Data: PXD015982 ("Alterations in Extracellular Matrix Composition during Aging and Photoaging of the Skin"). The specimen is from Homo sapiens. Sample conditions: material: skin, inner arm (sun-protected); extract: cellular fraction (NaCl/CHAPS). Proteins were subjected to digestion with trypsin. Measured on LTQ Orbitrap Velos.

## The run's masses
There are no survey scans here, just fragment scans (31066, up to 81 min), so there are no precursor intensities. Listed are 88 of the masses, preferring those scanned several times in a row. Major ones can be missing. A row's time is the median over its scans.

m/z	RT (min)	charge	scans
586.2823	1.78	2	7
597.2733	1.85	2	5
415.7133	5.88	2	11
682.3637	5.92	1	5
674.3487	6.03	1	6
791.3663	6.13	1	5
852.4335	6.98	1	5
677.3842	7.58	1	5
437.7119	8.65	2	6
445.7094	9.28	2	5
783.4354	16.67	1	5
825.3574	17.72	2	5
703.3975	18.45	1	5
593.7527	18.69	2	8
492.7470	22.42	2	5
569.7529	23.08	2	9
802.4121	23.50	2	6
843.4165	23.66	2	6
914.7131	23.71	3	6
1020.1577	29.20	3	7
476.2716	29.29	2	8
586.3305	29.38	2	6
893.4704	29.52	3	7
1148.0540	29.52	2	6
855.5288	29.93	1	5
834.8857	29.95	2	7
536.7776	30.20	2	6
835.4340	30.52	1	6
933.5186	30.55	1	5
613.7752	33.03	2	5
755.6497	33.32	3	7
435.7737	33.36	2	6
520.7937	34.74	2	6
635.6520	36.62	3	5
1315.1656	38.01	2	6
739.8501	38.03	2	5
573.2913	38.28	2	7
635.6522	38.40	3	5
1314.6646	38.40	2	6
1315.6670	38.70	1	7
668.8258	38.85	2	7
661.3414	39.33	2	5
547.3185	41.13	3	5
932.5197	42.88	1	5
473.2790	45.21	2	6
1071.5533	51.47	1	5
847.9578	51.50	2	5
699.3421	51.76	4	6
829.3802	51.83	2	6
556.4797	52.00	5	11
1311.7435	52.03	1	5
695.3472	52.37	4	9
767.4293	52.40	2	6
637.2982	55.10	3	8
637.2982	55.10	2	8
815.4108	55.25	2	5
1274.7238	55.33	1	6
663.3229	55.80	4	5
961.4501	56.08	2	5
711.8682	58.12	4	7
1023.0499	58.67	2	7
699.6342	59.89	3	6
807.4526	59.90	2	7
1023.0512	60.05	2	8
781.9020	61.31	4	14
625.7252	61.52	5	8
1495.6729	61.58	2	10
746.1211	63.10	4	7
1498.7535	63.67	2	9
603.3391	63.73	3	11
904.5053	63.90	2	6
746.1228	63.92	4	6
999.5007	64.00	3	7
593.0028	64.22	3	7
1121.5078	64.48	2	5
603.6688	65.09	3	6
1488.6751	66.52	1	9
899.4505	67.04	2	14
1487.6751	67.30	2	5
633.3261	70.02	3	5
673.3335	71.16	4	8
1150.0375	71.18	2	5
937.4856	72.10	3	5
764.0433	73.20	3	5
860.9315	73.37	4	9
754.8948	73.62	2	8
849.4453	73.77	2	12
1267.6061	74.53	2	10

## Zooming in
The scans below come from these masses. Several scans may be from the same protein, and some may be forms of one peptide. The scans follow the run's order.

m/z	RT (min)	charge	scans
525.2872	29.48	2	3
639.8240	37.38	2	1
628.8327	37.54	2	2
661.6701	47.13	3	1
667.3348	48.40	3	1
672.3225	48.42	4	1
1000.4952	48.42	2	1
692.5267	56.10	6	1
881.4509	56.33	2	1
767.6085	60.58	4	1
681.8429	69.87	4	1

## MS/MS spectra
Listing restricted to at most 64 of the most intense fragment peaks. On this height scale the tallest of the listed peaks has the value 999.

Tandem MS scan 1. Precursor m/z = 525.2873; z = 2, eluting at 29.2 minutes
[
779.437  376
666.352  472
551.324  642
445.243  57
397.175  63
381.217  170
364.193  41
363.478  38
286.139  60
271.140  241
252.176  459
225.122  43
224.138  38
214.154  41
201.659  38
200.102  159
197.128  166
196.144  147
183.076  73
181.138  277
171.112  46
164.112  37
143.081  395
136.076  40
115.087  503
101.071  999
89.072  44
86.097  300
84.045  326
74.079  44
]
Assignment: AAQLDGLEAR[Label:13C(6)], 0.99
Source protein: Laminin subunit beta-2 (LAMB2, P55268)
Peak annotations:
[
779.437  376 (y7)
666.352  472 (y6)
551.324  642 (y5)
445.243  57 (y8-H2O^2+)
397.175  63 (unknown)
381.217  170 (y3)
364.193  41 (y3-NH3)
363.478  38 (unknown)
286.139  60 (internal LDG)
271.140  241 (b3)
252.176  459 (y2)
225.122  43 (unknown)
224.138  38 (unknown)
214.154  41 (unknown)
201.659  38 (unknown)
200.102  159 (internal AQ)
197.128  166 (unknown)
196.144  147 (unknown)
183.076  73 (unknown)
181.138  277 (y1)
171.112  46 (internal GL)
164.112  37 (y1-NH3)
143.081  395 (b2)
136.076  40 (unknown)
115.087  503 (a2)
101.071  999 (imm. Q)
89.072  44 (unknown)
86.097  300 (imm. L/I)
84.045  326 (imm. E-H2O)
74.079  44 (unknown)
]

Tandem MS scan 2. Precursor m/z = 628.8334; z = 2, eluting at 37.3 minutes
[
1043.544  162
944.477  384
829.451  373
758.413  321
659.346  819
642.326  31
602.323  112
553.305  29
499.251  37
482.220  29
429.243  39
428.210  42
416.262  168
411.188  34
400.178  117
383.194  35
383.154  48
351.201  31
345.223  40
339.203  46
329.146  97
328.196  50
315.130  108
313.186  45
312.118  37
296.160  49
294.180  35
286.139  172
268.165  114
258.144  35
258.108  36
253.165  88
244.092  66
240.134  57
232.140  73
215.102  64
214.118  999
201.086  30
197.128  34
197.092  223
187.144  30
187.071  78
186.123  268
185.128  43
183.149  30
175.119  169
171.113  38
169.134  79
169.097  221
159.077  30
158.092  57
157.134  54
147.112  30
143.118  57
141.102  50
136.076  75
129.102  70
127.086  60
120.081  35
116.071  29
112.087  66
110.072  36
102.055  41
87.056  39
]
Assignment: VNVDAVGGEALGR, 0.99
Source protein: Hemoglobin subunit delta (HBD, P02042) (or a close relative)
Peak annotations:
[
1043.544  162 (y11)
944.477  384 (y10)
829.451  373 (y9)
758.413  321 (y8)
659.346  819 (y7)
642.326  31 (unknown)
602.323  112 (y6)
553.305  29 (unknown)
499.251  37 (b5)
482.220  29 (b5-NH3)
429.243  39 (unknown)
428.210  42 (b4)
416.262  168 (y4)
411.188  34 (b4-NH3)
400.178  117 (internal NVDA)
383.194  35 (unknown)
383.154  48 (unknown)
351.201  31 (unknown)
345.223  40 (y3)
339.203  46 (unknown)
329.146  97 (internal NVD)
328.196  50 (y3-NH3)
315.130  108 (internal GGEA)
313.186  45 (b3)
312.118  37 (unknown)
296.160  49 (b3-NH3)
294.180  35 (unknown)
286.139  172 (internal VDA)
268.165  114 (unknown)
258.144  35 (unknown)
258.108  36 (internal GEA)
253.165  88 (unknown)
244.092  66 (internal GGE)
240.134  57 (unknown)
232.140  73 (y2)
215.102  64 (internal VD)
214.118  999 (b2)
201.086  30 (internal EA)
197.128  34 (unknown)
197.092  223 (b2-NH3)
187.144  30 (unknown)
187.071  78 (internal DA)
186.123  268 (a2)
185.128  43 (internal AL)
183.149  30 (unknown)
175.119  169 (y1)
171.113  38 (internal AV)
169.134  79 (unknown)
169.097  221 (unknown)
159.077  30 (internal DA-CO)
158.092  57 (y1-NH3)
157.134  54 (internal AL-CO)
147.112  30 (unknown)
143.118  57 (internal AV-CO)
141.102  50 (unknown)
136.076  75 (unknown)
129.102  70 (unknown)
127.086  60 (unknown)
120.081  35 (unknown)
116.071  29 (unknown)
112.087  66 (imm. R-NH3)
110.072  36 (unknown)
102.055  41 (imm. E)
87.056  39 (imm. N)
]

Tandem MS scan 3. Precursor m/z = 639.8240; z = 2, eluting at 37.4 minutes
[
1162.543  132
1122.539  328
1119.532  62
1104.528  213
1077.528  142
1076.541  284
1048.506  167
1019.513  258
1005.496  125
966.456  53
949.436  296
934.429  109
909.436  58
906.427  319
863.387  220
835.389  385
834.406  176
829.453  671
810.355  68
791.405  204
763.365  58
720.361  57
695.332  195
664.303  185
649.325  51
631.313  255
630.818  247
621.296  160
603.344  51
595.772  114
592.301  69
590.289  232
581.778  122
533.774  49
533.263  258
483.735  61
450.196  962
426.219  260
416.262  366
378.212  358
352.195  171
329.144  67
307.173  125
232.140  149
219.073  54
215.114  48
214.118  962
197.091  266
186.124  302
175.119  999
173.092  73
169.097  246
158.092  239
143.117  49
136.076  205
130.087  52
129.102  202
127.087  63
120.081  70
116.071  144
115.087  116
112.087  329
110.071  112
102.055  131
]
Compared with scan 2, the neutral mass is about 21.98 Da heavier. The peaks in common include that scan's b2, y1, y2, y4 and y9. Shifted by that mass: scan 2's b4 to 450.196, y10 to 966.456.
Assignment: VNVDAVGGEALGR with a sodium ion in place of a proton (+21.982 Da); the site is not settled, 0.90
Source protein: Hemoglobin subunit delta (HBD, P02042) (or a close relative)
Peak annotations:
[
1162.543  132 (y12-NH3)
1122.539  328 (unknown)
1119.532  62 (unknown)
1104.528  213 (b12)
1077.528  142 (unknown)
1076.541  284 (unknown)
1048.506  167 (y11-NH3)
1019.513  258 (unknown)
1005.496  125 (unknown)
966.456  53 (y10)
949.436  296 (y10-NH3)
934.429  109 (b10)
909.436  58 (unknown)
906.427  319 (a10)
863.387  220 (b9)
835.389  385 (a9)
834.406  176 (unknown)
829.453  671 (y9)
810.355  68 (unknown)
791.405  204 (unknown)
763.365  58 (unknown)
720.361  57 (unknown)
695.332  195 (unknown)
664.303  185 (unknown)
649.325  51 (unknown)
631.313  255 (parent-NH3^2+)
630.818  247 (parent-H2O^2+)
621.296  160 (unknown)
603.344  51 (unknown)
595.772  114 (unknown)
592.301  69 (unknown)
590.289  232 (y12^2+)
581.778  122 (y12-NH3^2+)
533.774  49 (unknown)
533.263  258 (y11^2+)
483.735  61 (y10^2+)
450.196  962 (b4)
426.219  260 (unknown)
416.262  366 (y4)
378.212  358 (unknown)
352.195  171 (unknown)
329.144  67 (unknown)
307.173  125 (unknown)
232.140  149 (y2)
219.073  54 (unknown)
215.114  48 (y2-NH3)
214.118  962 (b2)
197.091  266 (b2-NH3)
186.124  302 (a2)
175.119  999 (y1)
173.092  73 (unknown)
169.097  246 (unknown)
158.092  239 (y1-NH3)
143.117  49 (unknown)
136.076  205 (unknown)
130.087  52 (unknown)
129.102  202 (unknown)
127.087  63 (unknown)
120.081  70 (unknown)
116.071  144 (unknown)
115.087  116 (unknown)
112.087  329 (imm. R-NH3)
110.071  112 (unknown)
102.055  131 (imm. E)
]

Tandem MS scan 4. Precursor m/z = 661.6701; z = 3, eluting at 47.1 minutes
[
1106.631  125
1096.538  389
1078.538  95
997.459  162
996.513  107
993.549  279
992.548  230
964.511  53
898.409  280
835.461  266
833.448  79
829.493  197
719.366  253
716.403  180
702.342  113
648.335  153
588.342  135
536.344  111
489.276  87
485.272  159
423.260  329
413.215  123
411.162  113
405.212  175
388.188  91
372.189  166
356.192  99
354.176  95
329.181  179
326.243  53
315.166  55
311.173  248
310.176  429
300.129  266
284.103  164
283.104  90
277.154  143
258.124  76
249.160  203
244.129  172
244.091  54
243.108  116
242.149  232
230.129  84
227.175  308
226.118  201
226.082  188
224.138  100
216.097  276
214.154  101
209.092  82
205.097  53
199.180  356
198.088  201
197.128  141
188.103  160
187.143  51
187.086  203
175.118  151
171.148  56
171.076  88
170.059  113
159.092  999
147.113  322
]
Assignment: DKQLYAWNEGNQIIYK, 0.99
Source protein: Olfactomedin-like protein 1 (OLFML1, Q6UWY5)
Peak annotations:
[
1106.631  125 (unknown)
1096.538  389 (unknown)
1078.538  95 (unknown)
997.459  162 (unknown)
996.513  107 (unknown)
993.549  279 (unknown)
992.548  230 (unknown)
964.511  53 (y8)
898.409  280 (unknown)
835.461  266 (y7)
833.448  79 (unknown)
829.493  197 (unknown)
719.366  253 (b6)
716.403  180 (unknown)
702.342  113 (b6-NH3)
648.335  153 (b5)
588.342  135 (unknown)
536.344  111 (y4)
489.276  87 (unknown)
485.272  159 (b4)
423.260  329 (y3)
413.215  123 (internal GNQI)
411.162  113 (unknown)
405.212  175 (internal QLY)
388.188  91 (unknown)
372.189  166 (b3)
356.192  99 (internal NQI)
354.176  95 (b3-H2O)
329.181  179 (unknown)
326.243  53 (unknown)
315.166  55 (unknown)
311.173  248 (unknown)
310.176  429 (y2)
300.129  266 (internal GNQ)
284.103  164 (unknown)
283.104  90 (unknown)
277.154  143 (unknown)
258.124  76 (unknown)
249.160  203 (unknown)
244.129  172 (b2)
244.091  54 (unknown)
243.108  116 (unknown)
242.149  232 (unknown)
230.129  84 (unknown)
227.175  308 (unknown)
226.118  201 (b2-H2O)
226.082  188 (unknown)
224.138  100 (unknown)
216.097  276 (unknown)
214.154  101 (unknown)
209.092  82 (unknown)
205.097  53 (unknown)
199.180  356 (unknown)
198.088  201 (unknown)
197.128  141 (unknown)
188.103  160 (unknown)
187.143  51 (unknown)
187.086  203 (unknown)
175.118  151 (unknown)
171.148  56 (unknown)
171.076  88 (unknown)
170.059  113 (unknown)
159.092  999 (imm. W)
147.113  322 (y1)
]

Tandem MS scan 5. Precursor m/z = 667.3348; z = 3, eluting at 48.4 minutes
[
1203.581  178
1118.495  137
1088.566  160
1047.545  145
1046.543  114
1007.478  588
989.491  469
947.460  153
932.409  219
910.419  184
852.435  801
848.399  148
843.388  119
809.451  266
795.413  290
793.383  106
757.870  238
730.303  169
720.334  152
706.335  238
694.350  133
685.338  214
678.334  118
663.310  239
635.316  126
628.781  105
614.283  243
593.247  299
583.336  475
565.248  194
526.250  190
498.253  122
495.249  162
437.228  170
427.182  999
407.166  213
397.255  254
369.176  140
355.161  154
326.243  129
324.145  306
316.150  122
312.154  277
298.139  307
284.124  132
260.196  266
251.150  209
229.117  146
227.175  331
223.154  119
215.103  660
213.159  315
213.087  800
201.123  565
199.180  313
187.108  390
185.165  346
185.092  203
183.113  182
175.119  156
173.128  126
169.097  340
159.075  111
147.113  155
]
Assignment: VDISAPDVDVHGPDWHLK, 0.99
Source protein: Neuroblast differentiation-associated protein AHNAK (AHNAK, Q09666)
Peak annotations:
[
1203.581  178 (y10)
1118.495  137 (unknown)
1088.566  160 (y9)
1047.545  145 (unknown)
1046.543  114 (unknown)
1007.478  588 (unknown)
989.491  469 (y8)
947.460  153 (unknown)
932.409  219 (unknown)
910.419  184 (unknown)
852.435  801 (y7)
848.399  148 (unknown)
843.388  119 (unknown)
809.451  266 (unknown)
795.413  290 (y6)
793.383  106 (y14^2+)
757.870  238 (y13^2+)
730.303  169 (unknown)
720.334  152 (unknown)
706.335  238 (unknown)
694.350  133 (unknown)
685.338  214 (unknown)
678.334  118 (unknown)
663.310  239 (internal PDVDVH)
635.316  126 (unknown)
628.781  105 (unknown)
614.283  243 (unknown)
593.247  299 (unknown)
583.336  475 (y4)
565.248  194 (unknown)
526.250  190 (internal PDVDV)
498.253  122 (unknown)
495.249  162 (y8^2+)
437.228  170 (internal WHL)
427.182  999 (internal PDVD)
407.166  213 (internal HGPD)
397.255  254 (y3)
369.176  140 (unknown)
355.161  154 (unknown)
326.243  129 (unknown)
324.145  306 (unknown)
316.150  122 (internal DIS)
312.154  277 (internal PDV)
298.139  307 (internal DIS-H2O)
284.124  132 (internal APD)
260.196  266 (y2)
251.150  209 (unknown)
229.117  146 (unknown)
227.175  331 (unknown)
223.154  119 (unknown)
215.103  660 (b2)
213.159  315 (unknown)
213.087  800 (unknown)
201.123  565 (unknown)
199.180  313 (unknown)
187.108  390 (a2)
185.165  346 (unknown)
185.092  203 (unknown)
183.113  182 (unknown)
175.119  156 (unknown)
173.128  126 (unknown)
169.097  340 (unknown)
159.075  111 (unknown)
147.113  155 (y1)
]

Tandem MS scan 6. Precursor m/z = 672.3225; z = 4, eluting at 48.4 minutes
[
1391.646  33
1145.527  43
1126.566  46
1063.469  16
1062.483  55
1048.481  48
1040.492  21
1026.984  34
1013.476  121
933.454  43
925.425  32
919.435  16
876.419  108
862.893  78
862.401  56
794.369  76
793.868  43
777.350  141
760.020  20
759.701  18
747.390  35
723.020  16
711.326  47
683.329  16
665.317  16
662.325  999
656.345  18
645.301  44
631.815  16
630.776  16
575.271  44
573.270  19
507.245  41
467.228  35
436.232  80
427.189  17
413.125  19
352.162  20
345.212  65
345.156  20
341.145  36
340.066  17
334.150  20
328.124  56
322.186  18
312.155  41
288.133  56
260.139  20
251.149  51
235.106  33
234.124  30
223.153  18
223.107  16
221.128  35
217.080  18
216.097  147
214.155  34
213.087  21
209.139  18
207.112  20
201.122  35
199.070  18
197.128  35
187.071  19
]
Assignment: GTFSQLSELHC[Carbamidomethyl]DK[Carbamidomethyl]LHVDPENFR, 0.75; or something unlisted, 0.25
Source protein: Hemoglobin subunit delta (HBD, P02042) (or a close relative), if the peptide is right
Peak annotations:
[
1391.646  33 (unknown)
1145.527  43 (unknown)
1126.566  46 (y9)
1063.469  16 (unknown)
1062.483  55 (unknown)
1048.481  48 (unknown)
1040.492  21 (unknown)
1026.984  34 (y16^2+)
1013.476  121 (y8)
933.454  43 (unknown)
925.425  32 (unknown)
919.435  16 (unknown)
876.419  108 (y7)
862.893  78 (unknown)
862.401  56 (y13^2+)
794.369  76 (y19^3+)
793.868  43 (y12^2+)
777.350  141 (y6)
760.020  20 (unknown)
759.701  18 (unknown)
747.390  35 (unknown)
723.020  16 (unknown)
711.326  47 (unknown)
683.329  16 (unknown)
665.317  16 (unknown)
662.325  999 (y5)
656.345  18 (y10^2+)
645.301  44 (y5-NH3)
631.815  16 (unknown)
630.776  16 (b11^2+)
575.271  44 (y13^3+)
573.270  19 (unknown)
507.245  41 (y8^2+)
467.228  35 (internal SELH)
436.232  80 (y3)
427.189  17 (unknown)
413.125  19 (internal HC[Carbamidomethyl]D)
352.162  20 (internal HVD)
345.212  65 (unknown)
345.156  20 (unknown)
341.145  36 (internal PEN)
340.066  17 (unknown)
334.150  20 (unknown)
328.124  56 (unknown)
322.186  18 (y2)
312.155  41 (internal VDP)
288.133  56 (b3-H2O)
260.139  20 (unknown)
251.149  51 (internal LH)
235.106  33 (internal FS)
234.124  30 (unknown)
223.153  18 (internal LH-CO)
223.107  16 (unknown)
221.128  35 (unknown)
217.080  18 (internal SE)
216.097  147 (internal SQ)
214.155  34 (unknown)
213.087  21 (internal DP)
209.139  18 (unknown)
207.112  20 (internal FS-CO)
201.122  35 (internal LS)
199.070  18 (internal SE-H2O)
197.128  35 (unknown)
187.071  19 (unknown)
]

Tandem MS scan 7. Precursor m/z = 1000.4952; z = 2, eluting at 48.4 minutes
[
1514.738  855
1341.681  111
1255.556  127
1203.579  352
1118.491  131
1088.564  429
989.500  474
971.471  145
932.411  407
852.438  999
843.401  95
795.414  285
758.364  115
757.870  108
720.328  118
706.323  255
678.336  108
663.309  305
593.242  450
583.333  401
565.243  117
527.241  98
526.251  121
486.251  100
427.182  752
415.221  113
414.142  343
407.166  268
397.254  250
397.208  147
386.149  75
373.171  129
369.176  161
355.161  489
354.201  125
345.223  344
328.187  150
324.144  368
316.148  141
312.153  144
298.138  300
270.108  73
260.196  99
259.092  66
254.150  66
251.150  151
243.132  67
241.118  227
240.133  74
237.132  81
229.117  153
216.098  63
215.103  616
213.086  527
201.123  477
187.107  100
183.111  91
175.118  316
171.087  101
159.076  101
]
The same neutral mass as scan 5, at another charge and at about the same time. The peaks in common include that scan's y3, y4, y6, y7, y8, y9, y10 and y13^2+.
Assignment: VDISAPDVDVHGPDWHLK, 0.99
Source protein: Neuroblast differentiation-associated protein AHNAK (AHNAK, Q09666)
Peak annotations:
[
1514.738  855 (y13)
1341.681  111 (unknown)
1255.556  127 (unknown)
1203.579  352 (y10)
1118.491  131 (unknown)
1088.564  429 (y9)
989.500  474 (y8)
971.471  145 (y8-H2O)
932.411  407 (unknown)
852.438  999 (y7)
843.401  95 (unknown)
795.414  285 (y6)
758.364  115 (y13^2+ isotope)
757.870  108 (y13^2+)
720.328  118 (unknown)
706.323  255 (unknown)
678.336  108 (unknown)
663.309  305 (internal PDVDVH)
593.242  450 (unknown)
583.333  401 (y4)
565.243  117 (unknown)
527.241  98 (unknown)
526.251  121 (internal PDVDV)
486.251  100 (b5)
427.182  752 (internal PDVD)
415.221  113 (b4)
414.142  343 (unknown)
407.166  268 (internal HGPD)
397.254  250 (y3)
397.208  147 (b4-H2O)
386.149  75 (unknown)
373.171  129 (unknown)
369.176  161 (unknown)
355.161  489 (unknown)
354.201  125 (unknown)
345.223  344 (unknown)
328.187  150 (b3)
324.144  368 (unknown)
316.148  141 (internal DIS)
312.153  144 (internal PDV)
298.138  300 (internal DIS-H2O)
270.108  73 (internal GPD)
260.196  99 (y2)
259.092  66 (unknown)
254.150  66 (unknown)
251.150  151 (unknown)
243.132  67 (unknown)
241.118  227 (unknown)
240.133  74 (unknown)
237.132  81 (unknown)
229.117  153 (unknown)
216.098  63 (unknown)
215.103  616 (b2)
213.086  527 (unknown)
201.123  477 (unknown)
187.107  100 (a2)
183.111  91 (unknown)
175.118  316 (unknown)
171.087  101 (unknown)
159.076  101 (unknown)
]

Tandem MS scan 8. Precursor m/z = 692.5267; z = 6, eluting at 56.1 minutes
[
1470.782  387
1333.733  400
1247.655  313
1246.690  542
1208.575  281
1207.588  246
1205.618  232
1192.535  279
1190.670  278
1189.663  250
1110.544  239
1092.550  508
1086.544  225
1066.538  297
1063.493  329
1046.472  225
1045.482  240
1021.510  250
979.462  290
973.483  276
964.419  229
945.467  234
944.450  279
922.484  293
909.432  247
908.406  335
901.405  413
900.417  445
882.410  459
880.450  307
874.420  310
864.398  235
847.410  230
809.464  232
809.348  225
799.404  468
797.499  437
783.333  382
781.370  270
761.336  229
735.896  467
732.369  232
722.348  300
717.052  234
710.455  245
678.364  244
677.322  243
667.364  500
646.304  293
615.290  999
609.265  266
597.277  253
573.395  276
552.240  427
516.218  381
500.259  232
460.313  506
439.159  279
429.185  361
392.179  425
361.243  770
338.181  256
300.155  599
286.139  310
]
Assignment: ALVYQHSPSTYIDLAVDEHGLWAIHSGPGTHSHLVLTK, 0.90
Source protein: Olfactomedin-like protein 1 (OLFML1, Q6UWY5)
Peak annotations:
[
1470.782  387 (y14)
1333.733  400 (y13)
1247.655  313 (unknown)
1246.690  542 (y12)
1208.575  281 (unknown)
1207.588  246 (unknown)
1205.618  232 (unknown)
1192.535  279 (unknown)
1190.670  278 (y11 isotope)
1189.663  250 (y11)
1110.544  239 (unknown)
1092.550  508 (unknown)
1086.544  225 (unknown)
1066.538  297 (b10-H2O)
1063.493  329 (unknown)
1046.472  225 (unknown)
1045.482  240 (unknown)
1021.510  250 (unknown)
979.462  290 (unknown)
973.483  276 (unknown)
964.419  229 (unknown)
945.467  234 (unknown)
944.450  279 (unknown)
922.484  293 (unknown)
909.432  247 (unknown)
908.406  335 (unknown)
901.405  413 (unknown)
900.417  445 (unknown)
882.410  459 (unknown)
880.450  307 (unknown)
874.420  310 (unknown)
864.398  235 (unknown)
847.410  230 (unknown)
809.464  232 (unknown)
809.348  225 (unknown)
799.404  468 (b7)
797.499  437 (y7)
783.333  382 (unknown)
781.370  270 (unknown)
761.336  229 (unknown)
735.896  467 (y14^2+)
732.369  232 (unknown)
722.348  300 (unknown)
717.052  234 (unknown)
710.455  245 (y6)
678.364  244 (unknown)
677.322  243 (unknown)
667.364  500 (y13^2+)
646.304  293 (unknown)
615.290  999 (unknown)
609.265  266 (unknown)
597.277  253 (unknown)
573.395  276 (y5)
552.240  427 (unknown)
516.218  381 (internal YQHS)
500.259  232 (unknown)
460.313  506 (y4)
439.159  279 (internal DEHG)
429.185  361 (internal YQH)
392.179  425 (internal YID)
361.243  770 (y3)
338.181  256 (internal IHS)
300.155  599 (internal DLA)
286.139  310 (internal PST)
]

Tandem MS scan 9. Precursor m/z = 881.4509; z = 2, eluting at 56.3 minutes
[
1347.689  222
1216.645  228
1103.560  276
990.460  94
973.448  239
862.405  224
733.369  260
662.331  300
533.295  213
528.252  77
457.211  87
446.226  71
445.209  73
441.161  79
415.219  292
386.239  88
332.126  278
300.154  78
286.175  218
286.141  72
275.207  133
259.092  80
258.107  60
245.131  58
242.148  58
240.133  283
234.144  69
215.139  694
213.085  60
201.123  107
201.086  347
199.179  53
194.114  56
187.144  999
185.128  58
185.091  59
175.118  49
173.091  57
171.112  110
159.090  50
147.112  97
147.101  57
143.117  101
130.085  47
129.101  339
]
Assignment: TLAEMLLQEAEEEKK, 0.99
Source protein: Olfactomedin-like protein 1 (OLFML1, Q6UWY5)
Peak annotations:
[
1347.689  222 (y11)
1216.645  228 (y10)
1103.560  276 (y9)
990.460  94 (y8)
973.448  239 (y8-NH3)
862.405  224 (y7)
733.369  260 (y6)
662.331  300 (y5)
533.295  213 (y4)
528.252  77 (b5-H2O)
457.211  87 (unknown)
446.226  71 (unknown)
445.209  73 (internal LAEM)
441.161  79 (unknown)
415.219  292 (b4)
386.239  88 (y3-H2O)
332.126  278 (internal AEM)
300.154  78 (unknown)
286.175  218 (b3)
286.141  72 (unknown)
275.207  133 (y2)
259.092  80 (internal EE)
258.107  60 (internal QE)
245.131  58 (internal ML)
242.148  58 (internal LQ)
240.133  283 (unknown)
234.144  69 (unknown)
215.139  694 (b2)
213.085  60 (unknown)
201.123  107 (unknown)
201.086  347 (internal AE)
199.179  53 (unknown)
194.114  56 (unknown)
187.144  999 (a2)
185.128  58 (internal LA)
185.091  59 (unknown)
175.118  49 (unknown)
173.091  57 (internal AE-CO)
171.112  110 (unknown)
159.090  50 (unknown)
147.112  97 (y1)
147.101  57 (unknown)
143.117  101 (unknown)
130.085  47 (y1-NH3)
129.101  339 (y1-H2O)
]

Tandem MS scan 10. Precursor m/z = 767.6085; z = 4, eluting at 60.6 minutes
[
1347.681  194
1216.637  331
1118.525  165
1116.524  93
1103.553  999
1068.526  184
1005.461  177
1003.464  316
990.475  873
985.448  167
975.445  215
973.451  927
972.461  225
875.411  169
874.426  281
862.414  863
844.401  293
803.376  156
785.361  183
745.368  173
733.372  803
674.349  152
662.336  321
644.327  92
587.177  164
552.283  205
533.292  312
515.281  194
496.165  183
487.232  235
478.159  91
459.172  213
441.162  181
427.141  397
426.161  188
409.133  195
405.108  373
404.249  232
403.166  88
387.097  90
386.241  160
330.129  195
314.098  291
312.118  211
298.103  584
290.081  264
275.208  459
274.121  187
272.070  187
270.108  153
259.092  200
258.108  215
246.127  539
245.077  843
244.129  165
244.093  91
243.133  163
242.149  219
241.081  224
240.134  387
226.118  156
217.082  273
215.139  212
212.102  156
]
Against scan 9, this peptide measures about 1305.52 Da heavier. The peaks in common include that scan's y4, y5, y6, y7, y8, y9, y10 and y11.
Assignment: EADEC[Carbamidomethyl]IESEDKTLAEMLLQEAEEEKK, 0.90
Source protein: Olfactomedin-like protein 1 (OLFML1, Q6UWY5)
Peak annotations:
[
1347.681  194 (y11)
1216.637  331 (y10)
1118.525  165 (unknown)
1116.524  93 (unknown)
1103.553  999 (y9)
1068.526  184 (unknown)
1005.461  177 (unknown)
1003.464  316 (unknown)
990.475  873 (y8)
985.448  167 (unknown)
975.445  215 (unknown)
973.451  927 (y8-NH3)
972.461  225 (y8-H2O)
875.411  169 (unknown)
874.426  281 (unknown)
862.414  863 (y7)
844.401  293 (y7-H2O)
803.376  156 (unknown)
785.361  183 (unknown)
745.368  173 (unknown)
733.372  803 (y6)
674.349  152 (y11^2+)
662.336  321 (y5)
644.327  92 (y5-H2O)
587.177  164 (b5-H2O)
552.283  205 (y9^2+)
533.292  312 (y4)
515.281  194 (y4-H2O)
496.165  183 (unknown)
487.232  235 (unknown)
478.159  91 (unknown)
459.172  213 (internal EAEE)
441.162  181 (unknown)
427.141  397 (b4-H2O)
426.161  188 (unknown)
409.133  195 (unknown)
405.108  373 (internal DEC[Carbamidomethyl])
404.249  232 (y3)
403.166  88 (internal EC[Carbamidomethyl]I)
387.097  90 (internal DEC[Carbamidomethyl]-H2O)
386.241  160 (y3-H2O)
330.129  195 (internal EAE)
314.098  291 (unknown)
312.118  211 (internal EAE-H2O)
298.103  584 (b3-H2O)
290.081  264 (internal EC[Carbamidomethyl])
275.208  459 (y2)
274.121  187 (internal C[Carbamidomethyl]I)
272.070  187 (internal EC[Carbamidomethyl]-H2O)
270.108  153 (unknown)
259.092  200 (internal EE)
258.108  215 (internal QE)
246.127  539 (internal C[Carbamidomethyl]I-CO)
245.077  843 (internal DE)
244.129  165 (internal DK)
244.093  91 (unknown)
243.133  163 (internal IE)
242.149  219 (internal LQ)
241.081  224 (internal EE-H2O)
240.134  387 (unknown)
226.118  156 (unknown)
217.082  273 (internal ES)
215.139  212 (internal TL)
212.102  156 (unknown)
]

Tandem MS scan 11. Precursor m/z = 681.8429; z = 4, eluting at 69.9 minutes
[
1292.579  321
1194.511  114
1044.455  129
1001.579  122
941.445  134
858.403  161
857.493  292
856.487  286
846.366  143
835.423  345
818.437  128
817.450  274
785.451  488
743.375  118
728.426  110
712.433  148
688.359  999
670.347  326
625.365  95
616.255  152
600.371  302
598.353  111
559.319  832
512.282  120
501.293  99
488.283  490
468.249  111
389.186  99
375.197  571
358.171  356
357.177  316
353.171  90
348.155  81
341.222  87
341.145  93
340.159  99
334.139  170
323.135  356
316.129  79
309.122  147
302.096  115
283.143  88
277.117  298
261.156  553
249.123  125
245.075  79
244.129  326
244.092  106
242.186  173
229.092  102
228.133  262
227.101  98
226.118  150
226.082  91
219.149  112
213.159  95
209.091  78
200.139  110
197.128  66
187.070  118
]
Assignment: EGFLKGEDGEMVKLENLFEALNNK, 0.90
Source protein: Caspase-14 (CASP14, P31944)
Peak annotations:
[
1292.579  321 (b12)
1194.511  114 (unknown)
1044.455  129 (b10-H2O)
1001.579  122 (unknown)
941.445  134 (unknown)
858.403  161 (b8-H2O)
857.493  292 (unknown)
856.487  286 (unknown)
846.366  143 (unknown)
835.423  345 (y7)
818.437  128 (unknown)
817.450  274 (unknown)
785.451  488 (unknown)
743.375  118 (b7-H2O)
728.426  110 (unknown)
712.433  148 (unknown)
688.359  999 (y6)
670.347  326 (y6-H2O)
625.365  95 (unknown)
616.255  152 (unknown)
600.371  302 (unknown)
598.353  111 (unknown)
559.319  832 (y5)
512.282  120 (unknown)
501.293  99 (unknown)
488.283  490 (y4)
468.249  111 (unknown)
389.186  99 (unknown)
375.197  571 (y3)
358.171  356 (y3-NH3)
357.177  316 (internal LEN)
353.171  90 (unknown)
348.155  81 (internal FEA)
341.222  87 (unknown)
341.145  93 (unknown)
340.159  99 (unknown)
334.139  170 (b3)
323.135  356 (unknown)
316.129  79 (b3-H2O)
309.122  147 (unknown)
302.096  115 (internal GED)
283.143  88 (unknown)
277.117  298 (internal FE)
261.156  553 (y2)
249.123  125 (internal FE-CO)
245.075  79 (internal ED)
244.129  326 (y2-NH3)
244.092  106 (internal EN)
242.186  173 (internal LK)
229.092  102 (internal NN)
228.133  262 (internal NL)
227.101  98 (unknown)
226.118  150 (unknown)
226.082  91 (internal EN-H2O)
219.149  112 (unknown)
213.159  95 (unknown)
209.091  78 (unknown)
200.139  110 (internal NL-CO)
197.128  66 (unknown)
187.070  118 (b2)
]

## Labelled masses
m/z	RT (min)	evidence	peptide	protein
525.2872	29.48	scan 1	AAQLDGLEAR[Label:13C(6)]	LAMB2
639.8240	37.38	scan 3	VNVDAVGGEALGR plus a sodium ion in place of a proton (+21.982 Da), site not determined	HBD (or a close relative)
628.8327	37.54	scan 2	VNVDAVGGEALGR	HBD (or a close relative)
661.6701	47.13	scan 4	DKQLYAWNEGNQIIYK	OLFML1
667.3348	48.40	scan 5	VDISAPDVDVHGPDWHLK	AHNAK
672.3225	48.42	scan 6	GTFSQLSELHC[Carbamidomethyl]DK[Carbamidomethyl]LHVDPENFR (uncertain)	HBD (or a close relative), if the peptide is right
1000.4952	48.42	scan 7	VDISAPDVDVHGPDWHLK	AHNAK
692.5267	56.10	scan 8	ALVYQHSPSTYIDLAVDEHGLWAIHSGPGTHSHLVLTK	OLFML1
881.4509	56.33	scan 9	TLAEMLLQEAEEEKK	OLFML1
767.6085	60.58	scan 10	EADEC[Carbamidomethyl]IESEDKTLAEMLLQEAEEEKK	OLFML1
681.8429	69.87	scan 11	EGFLKGEDGEMVKLENLFEALNNK	CASP14

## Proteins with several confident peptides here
- Scans 4, 8, 9 and 10: 4 peptides of Olfactomedin-like protein 1 (OLFML1, Q6UWY5). These scans cover residues 107-132, 259-296 and 377-392 of its 402 residues.